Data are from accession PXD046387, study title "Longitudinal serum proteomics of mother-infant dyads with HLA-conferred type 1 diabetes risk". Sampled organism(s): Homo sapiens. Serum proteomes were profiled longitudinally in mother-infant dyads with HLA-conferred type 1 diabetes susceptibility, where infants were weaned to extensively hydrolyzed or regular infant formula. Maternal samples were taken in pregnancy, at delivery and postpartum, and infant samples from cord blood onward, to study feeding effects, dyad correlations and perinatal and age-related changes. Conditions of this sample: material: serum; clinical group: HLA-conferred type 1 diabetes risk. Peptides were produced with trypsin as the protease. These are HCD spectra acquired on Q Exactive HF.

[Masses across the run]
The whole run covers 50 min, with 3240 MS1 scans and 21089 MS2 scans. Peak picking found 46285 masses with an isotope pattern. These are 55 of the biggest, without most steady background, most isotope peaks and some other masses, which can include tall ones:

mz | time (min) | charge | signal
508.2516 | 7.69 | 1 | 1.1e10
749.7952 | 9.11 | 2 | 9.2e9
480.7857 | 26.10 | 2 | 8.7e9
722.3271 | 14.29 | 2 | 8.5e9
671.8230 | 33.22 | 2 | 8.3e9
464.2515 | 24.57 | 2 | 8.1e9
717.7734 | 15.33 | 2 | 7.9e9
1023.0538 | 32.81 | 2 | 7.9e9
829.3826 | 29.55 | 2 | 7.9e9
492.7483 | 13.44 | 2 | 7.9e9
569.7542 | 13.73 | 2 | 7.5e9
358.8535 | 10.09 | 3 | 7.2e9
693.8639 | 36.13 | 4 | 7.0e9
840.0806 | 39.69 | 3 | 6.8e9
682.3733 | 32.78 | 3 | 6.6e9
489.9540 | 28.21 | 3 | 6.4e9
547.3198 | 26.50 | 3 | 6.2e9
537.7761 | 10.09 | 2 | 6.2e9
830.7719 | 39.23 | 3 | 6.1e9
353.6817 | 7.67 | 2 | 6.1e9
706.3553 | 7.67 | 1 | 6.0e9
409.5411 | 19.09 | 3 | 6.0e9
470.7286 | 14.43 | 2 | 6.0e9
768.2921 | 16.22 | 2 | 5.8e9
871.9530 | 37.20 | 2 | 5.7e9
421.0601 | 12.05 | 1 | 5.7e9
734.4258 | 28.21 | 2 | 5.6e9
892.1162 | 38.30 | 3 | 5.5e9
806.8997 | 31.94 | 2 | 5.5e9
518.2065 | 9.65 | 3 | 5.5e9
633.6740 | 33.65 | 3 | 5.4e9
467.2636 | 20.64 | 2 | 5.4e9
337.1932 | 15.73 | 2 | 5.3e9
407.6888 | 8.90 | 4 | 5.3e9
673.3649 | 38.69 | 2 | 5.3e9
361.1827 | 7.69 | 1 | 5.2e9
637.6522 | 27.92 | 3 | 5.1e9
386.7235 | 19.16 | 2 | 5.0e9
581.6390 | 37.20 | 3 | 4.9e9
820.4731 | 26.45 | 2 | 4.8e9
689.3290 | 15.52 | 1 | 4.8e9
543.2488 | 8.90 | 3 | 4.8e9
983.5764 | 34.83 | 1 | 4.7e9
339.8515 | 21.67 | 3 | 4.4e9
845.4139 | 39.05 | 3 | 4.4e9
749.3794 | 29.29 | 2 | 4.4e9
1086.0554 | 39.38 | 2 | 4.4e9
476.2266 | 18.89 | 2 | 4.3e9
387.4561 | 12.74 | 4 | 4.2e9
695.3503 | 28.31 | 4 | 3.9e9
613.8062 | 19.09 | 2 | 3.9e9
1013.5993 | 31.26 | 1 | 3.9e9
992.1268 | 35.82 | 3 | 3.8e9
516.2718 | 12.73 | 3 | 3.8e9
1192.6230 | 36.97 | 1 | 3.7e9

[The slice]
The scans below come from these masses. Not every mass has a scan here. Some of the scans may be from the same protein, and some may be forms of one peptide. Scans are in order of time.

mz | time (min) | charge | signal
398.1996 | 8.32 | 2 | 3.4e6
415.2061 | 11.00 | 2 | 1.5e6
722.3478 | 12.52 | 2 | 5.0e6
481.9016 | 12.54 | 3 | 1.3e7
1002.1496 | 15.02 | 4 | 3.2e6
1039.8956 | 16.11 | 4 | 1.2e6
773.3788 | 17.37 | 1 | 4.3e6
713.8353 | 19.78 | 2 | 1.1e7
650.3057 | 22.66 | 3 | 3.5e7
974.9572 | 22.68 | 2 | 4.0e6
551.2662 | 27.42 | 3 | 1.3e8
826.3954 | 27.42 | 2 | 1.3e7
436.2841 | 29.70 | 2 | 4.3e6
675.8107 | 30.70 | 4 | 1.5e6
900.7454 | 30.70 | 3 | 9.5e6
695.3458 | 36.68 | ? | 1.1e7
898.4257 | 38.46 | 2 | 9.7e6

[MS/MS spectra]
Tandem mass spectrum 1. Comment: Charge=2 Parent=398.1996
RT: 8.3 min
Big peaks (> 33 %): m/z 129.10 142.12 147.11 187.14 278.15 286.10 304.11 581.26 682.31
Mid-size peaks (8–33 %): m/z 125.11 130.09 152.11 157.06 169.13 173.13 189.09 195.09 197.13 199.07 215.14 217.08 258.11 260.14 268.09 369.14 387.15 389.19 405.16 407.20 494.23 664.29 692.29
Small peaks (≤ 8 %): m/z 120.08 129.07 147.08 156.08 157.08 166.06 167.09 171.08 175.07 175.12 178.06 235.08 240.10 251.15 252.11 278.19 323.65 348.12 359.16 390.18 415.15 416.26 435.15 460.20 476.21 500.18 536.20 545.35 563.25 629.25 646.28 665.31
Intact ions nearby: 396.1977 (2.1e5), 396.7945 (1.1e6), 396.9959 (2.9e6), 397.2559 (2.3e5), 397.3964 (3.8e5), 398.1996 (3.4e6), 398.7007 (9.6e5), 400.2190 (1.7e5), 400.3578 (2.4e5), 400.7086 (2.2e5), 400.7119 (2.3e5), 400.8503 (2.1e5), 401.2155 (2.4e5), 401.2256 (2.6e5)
Candidate sequences:
#1 LTSSEMK (0.99)
Protein: Coagulation factor V (F5, P12259)
Labelled peaks: 129.10 -> y1-H2O | 130.09 -> y1-NH3 | 147.08 -> int(SS-CO) | 147.11 -> y1 | 157.06 -> int(SS-H2O) | 171.08 -> int(TS-H2O) | 175.07 -> int(SS) | 187.14 -> a2 | 189.09 -> int(TS) | 197.13 -> b2-H2O | 199.07 -> int(SE-H2O) | 215.14 -> b2 | 217.08 -> int(SE) | 260.14 -> y2-H2O | 278.15 -> y2 | 286.10 -> int(SSE-H2O) | 304.11 -> int(SSE) | 348.12 -> int(SEM) | 389.19 -> y3-H2O | 405.16 -> int(TSSE) | 407.20 -> y3 | 435.15 -> int(SSEM) | 476.21 -> y4-H2O | 494.23 -> y4 | 563.25 -> y5-H2O | 581.26 -> y5 | 664.29 -> y6-H2O | 682.31 -> y6

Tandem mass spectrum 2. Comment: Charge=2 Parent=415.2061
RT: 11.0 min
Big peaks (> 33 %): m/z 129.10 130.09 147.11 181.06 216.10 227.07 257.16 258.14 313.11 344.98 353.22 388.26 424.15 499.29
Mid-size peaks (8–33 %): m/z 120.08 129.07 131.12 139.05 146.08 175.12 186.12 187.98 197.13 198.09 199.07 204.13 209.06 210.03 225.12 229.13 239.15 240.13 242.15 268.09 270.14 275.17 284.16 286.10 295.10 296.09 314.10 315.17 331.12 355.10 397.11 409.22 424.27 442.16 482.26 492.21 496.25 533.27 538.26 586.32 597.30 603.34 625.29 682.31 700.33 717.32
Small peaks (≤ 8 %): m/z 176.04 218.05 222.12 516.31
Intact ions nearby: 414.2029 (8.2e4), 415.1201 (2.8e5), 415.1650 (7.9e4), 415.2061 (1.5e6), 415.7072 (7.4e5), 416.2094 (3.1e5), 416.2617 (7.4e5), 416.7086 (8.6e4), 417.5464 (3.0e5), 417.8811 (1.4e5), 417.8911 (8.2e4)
Candidate sequences:
#1 (pyro)-QDSQLQK (0.99)
Protein: Zinc-alpha-2-glycoprotein (AZGP1, P25311)
Labelled peaks: 129.10 -> y1-H2O | 130.09 -> y1-NH3 | 147.11 -> y1 | 199.07 -> a2 | 209.06 -> b2-H2O | 227.07 -> b2 | 257.16 -> y2-H2O | 258.14 -> y2-NH3 | 275.17 -> y2 | 286.10 -> a3 | 296.09 -> b3-H2O | 313.11 -> int(DSQ-H2O) | 314.10 -> b3 | 331.12 -> int(DSQ) | 388.26 -> y3 | 424.15 -> b4-H2O | 442.16 -> b4 | 499.29 -> y4-NH3 | 516.31 -> y4 | 586.32 -> y5-NH3 | 603.34 -> y5

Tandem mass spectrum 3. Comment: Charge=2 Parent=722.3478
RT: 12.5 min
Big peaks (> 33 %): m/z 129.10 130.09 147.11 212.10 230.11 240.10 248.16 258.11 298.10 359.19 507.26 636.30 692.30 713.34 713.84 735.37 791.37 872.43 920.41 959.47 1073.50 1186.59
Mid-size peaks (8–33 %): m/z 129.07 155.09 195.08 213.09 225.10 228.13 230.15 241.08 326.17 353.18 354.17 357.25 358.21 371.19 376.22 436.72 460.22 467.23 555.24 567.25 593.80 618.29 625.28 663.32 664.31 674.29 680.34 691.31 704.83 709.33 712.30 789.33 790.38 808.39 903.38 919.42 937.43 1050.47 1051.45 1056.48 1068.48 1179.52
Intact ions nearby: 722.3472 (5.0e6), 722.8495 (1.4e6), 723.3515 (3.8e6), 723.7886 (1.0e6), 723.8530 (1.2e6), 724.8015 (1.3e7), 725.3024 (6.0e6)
Candidate sequences:
#1 QEINSHVEMQTK (0.99)
Protein: Thyroxine-binding globulin (SERPINA7, P05543)
Labelled peaks: 129.10 -> y1-H2O | 130.09 -> y1-NH3 | 147.11 -> y1 | 225.10 -> int(SH) | 228.13 -> int(IN) | 230.11 -> a2 | 230.15 -> y2-H2O | 240.10 -> b2-H2O | 241.08 -> b2-NH3 | 248.16 -> y2 | 258.11 -> b2 | 353.18 -> b3-H2O | 354.17 -> b3-NH3 | 358.21 -> y3-H2O | 359.19 -> y3-NH3 | 371.19 -> b3 | 376.22 -> y3 | 436.72 -> y7(2+) | 460.22 -> b8-H2O(2+) | 467.23 -> b4-H2O | 507.26 -> y4 | 555.24 -> b5-NH3 | 593.80 -> y10(2+) | 618.29 -> y5-H2O | 636.30 -> y5 | 691.31 -> b6-H2O | 692.30 -> b6-NH3 | 709.33 -> b6 | 713.34 -> prec-H2O(2+) | 713.84 -> prec-NH3(2+) | 735.37 -> y6 | 791.37 -> b7-NH3 | 808.39 -> b7 | 872.43 -> y7 | 920.41 -> b8-NH3 | 959.47 -> y8 | 1050.47 -> b9-H2O | 1051.45 -> b9-NH3 | 1056.48 -> y9-NH3 | 1068.48 -> b9 | 1073.50 -> y9 | 1186.59 -> y10

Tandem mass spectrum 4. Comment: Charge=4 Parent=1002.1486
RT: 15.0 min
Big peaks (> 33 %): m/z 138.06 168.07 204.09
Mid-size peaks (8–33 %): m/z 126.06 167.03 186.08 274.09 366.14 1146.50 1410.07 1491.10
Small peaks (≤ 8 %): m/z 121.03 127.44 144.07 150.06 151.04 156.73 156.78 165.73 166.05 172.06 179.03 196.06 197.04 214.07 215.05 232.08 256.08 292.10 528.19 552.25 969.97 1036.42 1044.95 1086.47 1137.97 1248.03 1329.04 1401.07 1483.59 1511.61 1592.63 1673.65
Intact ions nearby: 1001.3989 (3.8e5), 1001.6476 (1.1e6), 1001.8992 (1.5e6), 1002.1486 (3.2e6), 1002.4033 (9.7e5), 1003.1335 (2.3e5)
Candidate sequences: unassigned

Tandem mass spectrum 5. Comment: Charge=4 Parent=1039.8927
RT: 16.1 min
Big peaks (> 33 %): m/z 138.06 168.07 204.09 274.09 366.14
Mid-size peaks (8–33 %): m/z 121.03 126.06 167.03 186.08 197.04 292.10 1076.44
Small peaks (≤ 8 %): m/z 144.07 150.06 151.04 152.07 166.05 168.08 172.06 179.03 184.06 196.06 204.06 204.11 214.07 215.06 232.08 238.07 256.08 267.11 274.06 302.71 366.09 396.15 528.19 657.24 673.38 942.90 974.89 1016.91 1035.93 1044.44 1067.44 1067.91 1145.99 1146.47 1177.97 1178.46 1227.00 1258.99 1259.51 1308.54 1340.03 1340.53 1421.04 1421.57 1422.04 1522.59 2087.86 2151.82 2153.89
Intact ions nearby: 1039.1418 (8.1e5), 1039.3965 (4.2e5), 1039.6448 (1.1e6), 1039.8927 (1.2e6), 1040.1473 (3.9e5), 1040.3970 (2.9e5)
Candidate sequences: unidentified

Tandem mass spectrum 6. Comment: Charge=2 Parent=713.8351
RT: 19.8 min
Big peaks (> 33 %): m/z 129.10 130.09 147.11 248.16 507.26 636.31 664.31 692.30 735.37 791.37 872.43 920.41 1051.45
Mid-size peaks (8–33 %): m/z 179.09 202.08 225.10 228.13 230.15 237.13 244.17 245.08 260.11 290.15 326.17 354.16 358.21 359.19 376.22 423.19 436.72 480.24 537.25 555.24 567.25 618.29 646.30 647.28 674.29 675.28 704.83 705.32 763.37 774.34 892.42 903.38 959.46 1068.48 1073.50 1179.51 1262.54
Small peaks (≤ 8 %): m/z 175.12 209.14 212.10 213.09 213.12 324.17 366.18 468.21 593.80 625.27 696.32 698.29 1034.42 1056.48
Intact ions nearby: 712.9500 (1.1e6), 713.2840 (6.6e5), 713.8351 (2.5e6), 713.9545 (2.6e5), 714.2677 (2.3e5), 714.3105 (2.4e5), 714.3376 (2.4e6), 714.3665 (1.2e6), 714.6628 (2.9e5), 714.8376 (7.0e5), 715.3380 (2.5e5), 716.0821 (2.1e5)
Relative to scan 3, the neutral mass is about 17.03 Da lighter. Shared peaks include that scan's y4, y5, y6, y7, y7(2+), y8, y9 and y10(2+). Shifted by that mass: scan 3's b3 to 354.16, b6 to 692.30, b7 to 791.37, b9 to 1051.45.
Candidate sequences:
#1 (pyro)-QEINSHVEMQTK (0.99)
Protein: Thyroxine-binding globulin (SERPINA7, P05543)
Labelled peaks: 129.10 -> y1-H2O | 130.09 -> y1-NH3 | 147.11 -> y1 | 202.08 -> int(NS) | 209.14 -> int(HV-CO) | 213.09 -> a2 | 225.10 -> int(SH) | 228.13 -> int(IN) | 230.15 -> y2-H2O | 237.13 -> int(HV) | 248.16 -> y2 | 260.11 -> int(MQ) | 324.17 -> int(SHV) | 326.17 -> a3 | 354.16 -> b3 | 358.21 -> y3-H2O | 359.19 -> y3-NH3 | 366.18 -> int(HVE) | 376.22 -> y3 | 436.72 -> y7(2+) | 468.21 -> b4 | 480.24 -> y8(2+) | 507.26 -> y4 | 537.25 -> y9(2+) | 555.24 -> b5 | 593.80 -> y10(2+) | 618.29 -> y5-H2O | 636.31 -> y5 | 664.31 -> a6 | 674.29 -> b6-H2O | 692.30 -> b6 | 704.83 -> prec-H2O(2+) | 705.32 -> prec-NH3(2+) | 735.37 -> y6 | 763.37 -> a7 | 774.34 -> b7-NH3 | 791.37 -> b7 | 872.43 -> y7 | 892.42 -> a8 | 903.38 -> b8-NH3 | 920.41 -> b8 | 959.46 -> y8 | 1034.42 -> b9-NH3 | 1051.45 -> b9 | 1056.48 -> y9-NH3 | 1073.50 -> y9 | 1179.51 -> b10 | 1262.54 -> b11-H2O

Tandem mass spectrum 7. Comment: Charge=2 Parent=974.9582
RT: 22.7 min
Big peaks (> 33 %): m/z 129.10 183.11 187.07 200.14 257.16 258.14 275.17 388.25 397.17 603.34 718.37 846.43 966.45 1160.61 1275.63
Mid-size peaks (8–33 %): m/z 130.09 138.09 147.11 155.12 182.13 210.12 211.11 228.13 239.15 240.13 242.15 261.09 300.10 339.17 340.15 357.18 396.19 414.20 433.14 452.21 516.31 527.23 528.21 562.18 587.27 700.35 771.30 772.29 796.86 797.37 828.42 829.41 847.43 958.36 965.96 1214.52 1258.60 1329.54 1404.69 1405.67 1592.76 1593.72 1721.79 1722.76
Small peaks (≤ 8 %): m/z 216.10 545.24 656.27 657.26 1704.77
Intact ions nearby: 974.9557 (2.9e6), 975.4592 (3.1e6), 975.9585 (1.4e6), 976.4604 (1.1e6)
Against scan 2, the neutral mass is about 1119.50 Da heavier. Recurring here: scan 2's y1, y2, y3, y4 and y5.
Candidate sequences:
#1 QVEGMEDWKQDSQLQK (0.99)
Protein: Zinc-alpha-2-glycoprotein (AZGP1, P25311)
Labelled peaks: 129.10 -> y1-H2O | 130.09 -> y1-NH3 | 147.11 -> y1 | 187.07 -> int(EG) | 200.14 -> a2 | 210.12 -> b2-H2O | 211.11 -> b2-NH3 | 216.10 -> int(SQ) | 228.13 -> b2 | 242.15 -> int(QL) | 257.16 -> y2-H2O | 258.14 -> y2-NH3 | 261.09 -> int(ME) | 275.17 -> y2 | 339.17 -> b3-H2O | 340.15 -> b3-NH3 | 357.18 -> b3 | 388.25 -> y3 | 396.19 -> b4-H2O | 397.17 -> b4-NH3 | 414.20 -> b4 | 433.14 -> int(GMED) | 516.31 -> y4 | 527.23 -> b5-H2O | 528.21 -> b5-NH3 | 545.24 -> b5 | 603.34 -> y5 | 656.27 -> b6-H2O | 657.26 -> b6-NH3 | 718.37 -> y6 | 771.30 -> b7-H2O | 772.29 -> b7-NH3 | 828.42 -> y7-H2O | 829.41 -> y7-NH3 | 846.43 -> y7 | 958.36 -> b8-NH3 | 965.96 -> prec-H2O(2+) | 966.45 -> prec-NH3(2+) | 1160.61 -> y9 | 1214.52 -> b10-NH3 | 1258.60 -> y10-NH3 | 1275.63 -> y10 | 1329.54 -> b11-NH3 | 1404.69 -> y11 | 1704.77 -> y14-NH3 | 1721.79 -> y14

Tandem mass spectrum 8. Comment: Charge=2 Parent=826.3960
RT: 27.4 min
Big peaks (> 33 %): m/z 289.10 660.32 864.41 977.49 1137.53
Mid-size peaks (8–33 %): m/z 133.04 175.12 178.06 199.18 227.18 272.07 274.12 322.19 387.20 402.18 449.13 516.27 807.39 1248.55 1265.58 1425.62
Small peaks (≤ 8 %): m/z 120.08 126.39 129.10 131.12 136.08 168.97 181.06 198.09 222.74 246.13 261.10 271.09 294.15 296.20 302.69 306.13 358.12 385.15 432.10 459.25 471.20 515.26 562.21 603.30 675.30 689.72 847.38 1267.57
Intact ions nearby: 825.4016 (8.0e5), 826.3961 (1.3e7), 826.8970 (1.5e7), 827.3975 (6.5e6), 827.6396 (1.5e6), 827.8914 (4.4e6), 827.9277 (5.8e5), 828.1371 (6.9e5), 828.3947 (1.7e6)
Candidate sequences:
#1 LLC(cam)QC(cam)LGFGSGHFR (0.99)
Protein: Fibronectin (FN1, P02751)
Labelled peaks: 120.08 -> immonium F | 133.04 -> immonium C(cam) | 175.12 -> y1 | 199.18 -> a2 | 227.18 -> b2 | 246.13 -> int(LC(cam)-CO) | 261.10 -> int(C(cam)Q-CO) | 274.12 -> int(LC(cam)) | 289.10 -> int(C(cam)Q) | 322.19 -> y2 | 387.20 -> b3 | 402.18 -> int(LC(cam)Q) | 449.13 -> int(C(cam)QC(cam)) | 459.25 -> y3 | 515.26 -> b4 | 516.27 -> y4 | 562.21 -> int(LC(cam)QC(cam)) | 603.30 -> y5 | 660.32 -> y6 | 675.30 -> b5 | 807.39 -> y7 | 847.38 -> y8-NH3 | 864.41 -> y8 | 977.49 -> y9 | 1137.53 -> y10 | 1248.55 -> y11-NH3 | 1265.58 -> y11 | 1425.62 -> y12

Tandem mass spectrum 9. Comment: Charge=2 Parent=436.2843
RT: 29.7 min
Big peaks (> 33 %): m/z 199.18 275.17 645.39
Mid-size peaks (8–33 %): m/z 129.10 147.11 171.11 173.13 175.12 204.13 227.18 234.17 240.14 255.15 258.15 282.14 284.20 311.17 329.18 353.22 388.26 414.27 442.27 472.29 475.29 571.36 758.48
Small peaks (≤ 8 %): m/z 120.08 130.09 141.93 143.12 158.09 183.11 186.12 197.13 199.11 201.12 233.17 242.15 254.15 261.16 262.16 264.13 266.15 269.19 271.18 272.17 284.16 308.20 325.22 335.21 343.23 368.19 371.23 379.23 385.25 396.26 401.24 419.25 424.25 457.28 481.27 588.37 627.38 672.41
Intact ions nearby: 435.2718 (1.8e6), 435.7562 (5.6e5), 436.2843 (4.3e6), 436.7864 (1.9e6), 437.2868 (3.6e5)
Candidate sequences:
#1 LLGLSLAGK (0.99)
Protein: Lymphatic vessel endothelial hyaluronic acid receptor 1 (LYVE1, Q9Y5Y7)
Labelled peaks: 129.10 -> y1-H2O | 130.09 -> y1-NH3 | 143.12 -> int(LG-CO) | 147.11 -> y1 | 171.11 -> int(LG) | 173.13 -> int(LS-CO) | 183.11 -> int(LS-H2O) | 186.12 -> y2-H2O | 199.18 -> a2 | 201.12 -> int(LS) | 204.13 -> y2 | 227.18 -> b2 | 242.15 -> int(LAG) | 258.15 -> y3-NH3 | 275.17 -> y3 | 284.20 -> b3 | 329.18 -> int(SLAG) | 371.23 -> y4-NH3 | 388.26 -> y4 | 457.28 -> y5-H2O | 475.29 -> y5 | 588.37 -> y6 | 627.38 -> y7-H2O | 645.39 -> y7 | 758.48 -> y8

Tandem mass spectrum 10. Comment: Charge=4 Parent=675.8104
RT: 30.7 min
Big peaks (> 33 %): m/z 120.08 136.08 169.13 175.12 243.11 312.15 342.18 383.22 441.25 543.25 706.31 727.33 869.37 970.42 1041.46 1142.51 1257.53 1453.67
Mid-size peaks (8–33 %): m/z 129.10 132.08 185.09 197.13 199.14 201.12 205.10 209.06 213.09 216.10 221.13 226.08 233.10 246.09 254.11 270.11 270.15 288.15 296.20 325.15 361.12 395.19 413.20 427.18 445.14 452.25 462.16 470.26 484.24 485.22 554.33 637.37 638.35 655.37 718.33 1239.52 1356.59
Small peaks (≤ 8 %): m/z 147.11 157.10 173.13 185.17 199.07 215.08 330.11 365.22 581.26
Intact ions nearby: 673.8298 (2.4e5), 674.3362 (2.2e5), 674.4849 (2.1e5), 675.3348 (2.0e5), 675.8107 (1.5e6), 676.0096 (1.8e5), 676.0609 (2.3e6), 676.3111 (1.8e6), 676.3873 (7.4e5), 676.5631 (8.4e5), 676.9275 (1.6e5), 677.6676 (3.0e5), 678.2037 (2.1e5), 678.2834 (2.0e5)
Candidate sequences:
#1 NQVVLTMTNMDPVDTATYYC(cam)AHR (0.99)
Protein: Immunoglobulin heavy variable 2-5 (IGHV2-5, P01817)
Labelled peaks: 136.08 -> immonium Y | 169.13 -> int(PV-CO) | 175.12 -> y1 | 185.09 -> int(DP-CO) | 197.13 -> int(PV) | 199.14 -> int(VV) | 205.10 -> int(TM-CO) | 213.09 -> int(DP) | 215.08 -> int(TM-H2O) | 216.10 -> int(TN) | 226.08 -> b2-NH3 | 233.10 -> int(TM) | 243.11 -> b2 | 246.09 -> int(NM) | 325.15 -> b3-NH3 | 342.18 -> b3 | 361.12 -> int(NMD) | 383.22 -> y3 | 413.20 -> int(PVDT) | 427.18 -> int(DPVD) | 441.25 -> b4 | 462.16 -> int(TNMD) | 484.24 -> int(PVDTA) | 485.22 -> y12(3+) | 543.25 -> y4 | 554.33 -> b5 | 637.37 -> b6-H2O | 638.35 -> b6-NH3 | 655.37 -> b6 | 706.31 -> y5 | 718.33 -> y12-H2O(2+) | 727.33 -> y12(2+) | 869.37 -> y6 | 970.42 -> y7 | 1041.46 -> y8 | 1142.51 -> y9 | 1239.52 -> y10-H2O | 1257.53 -> y10 | 1356.59 -> y11 | 1453.67 -> y12

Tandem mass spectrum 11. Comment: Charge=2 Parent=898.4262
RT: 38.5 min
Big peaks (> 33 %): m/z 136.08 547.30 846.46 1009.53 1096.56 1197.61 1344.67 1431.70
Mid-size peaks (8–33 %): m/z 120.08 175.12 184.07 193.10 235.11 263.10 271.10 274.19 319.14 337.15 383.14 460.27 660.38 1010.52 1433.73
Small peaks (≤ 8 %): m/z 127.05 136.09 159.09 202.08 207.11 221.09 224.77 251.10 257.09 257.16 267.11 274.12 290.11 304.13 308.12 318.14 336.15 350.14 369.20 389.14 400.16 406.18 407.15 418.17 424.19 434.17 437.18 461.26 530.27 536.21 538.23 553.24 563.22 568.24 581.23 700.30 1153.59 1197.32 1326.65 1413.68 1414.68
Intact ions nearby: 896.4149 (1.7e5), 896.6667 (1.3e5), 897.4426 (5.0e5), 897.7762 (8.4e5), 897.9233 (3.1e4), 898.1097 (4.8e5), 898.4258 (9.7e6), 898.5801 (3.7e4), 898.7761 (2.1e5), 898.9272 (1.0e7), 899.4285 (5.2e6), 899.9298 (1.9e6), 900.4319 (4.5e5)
Candidate sequences:
#1 GSGYSFTSYWISWVR (0.99)
Protein: Immunoglobulin heavy variable 5-10-1 (IGHV5-10-1, A0A0J9YXX1)
Labelled peaks: 120.08 -> immonium F | 127.05 -> b2-H2O | 136.08 -> immonium Y | 159.09 -> immonium W | 175.12 -> y1 | 184.07 -> b3-H2O | 193.10 -> int(GY-CO) | 202.08 -> b3 | 207.11 -> int(SF-CO) | 221.09 -> int(GY) | 235.11 -> int(SF) | 251.10 -> int(YS) | 257.16 -> y2-NH3 | 274.12 -> int(SW) | 274.19 -> y2 | 290.11 -> int(SGY-H2O) | 308.12 -> int(SGY) | 318.14 -> int(SFT-H2O) | 336.15 -> int(SFT) | 434.17 -> b5-H2O | 437.18 -> int(SYW) | 460.27 -> y3 | 530.27 -> y4-NH3 | 538.23 -> int(TSYW) | 547.30 -> y4 | 581.23 -> b6-H2O | 660.38 -> y5 | 700.30 -> b7 | 846.46 -> y6 | 1009.53 -> y7 | 1096.56 -> y8 | 1197.61 -> y9 | 1344.67 -> y10 | 1414.68 -> y11-NH3 | 1431.70 -> y11

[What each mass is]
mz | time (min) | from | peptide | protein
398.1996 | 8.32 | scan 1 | LTSSEMK | F5
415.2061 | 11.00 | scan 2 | (pyro)-QDSQLQK | AZGP1
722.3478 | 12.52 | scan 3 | QEINSHVEMQTK | SERPINA7
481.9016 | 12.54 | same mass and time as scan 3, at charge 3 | QEINSHVEMQTK | SERPINA7
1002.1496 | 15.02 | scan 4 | unassigned | -
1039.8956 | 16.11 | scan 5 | unassigned | -
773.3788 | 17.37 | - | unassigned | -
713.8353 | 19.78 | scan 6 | (pyro)-QEINSHVEMQTK | SERPINA7
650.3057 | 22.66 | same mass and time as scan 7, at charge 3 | QVEGMEDWKQDSQLQK | AZGP1
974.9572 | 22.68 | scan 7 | QVEGMEDWKQDSQLQK | AZGP1
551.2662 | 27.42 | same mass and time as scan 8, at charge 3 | LLC(cam)QC(cam)LGFGSGHFR | FN1
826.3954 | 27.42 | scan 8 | LLC(cam)QC(cam)LGFGSGHFR | FN1
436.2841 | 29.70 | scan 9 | LLGLSLAGK | LYVE1
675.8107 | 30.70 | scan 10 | NQVVLTMTNMDPVDTATYYC(cam)AHR | IGHV2-5
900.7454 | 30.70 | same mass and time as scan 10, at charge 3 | NQVVLTMTNMDPVDTATYYC(cam)AHR | IGHV2-5
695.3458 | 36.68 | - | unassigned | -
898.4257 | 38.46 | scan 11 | GSGYSFTSYWISWVR | IGHV5-10-1

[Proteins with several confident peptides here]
- Scans 2 and 7: 2 peptides of Zinc-alpha-2-glycoprotein (AZGP1, P25311). These scans cover residues 76-91 of its 298 residues.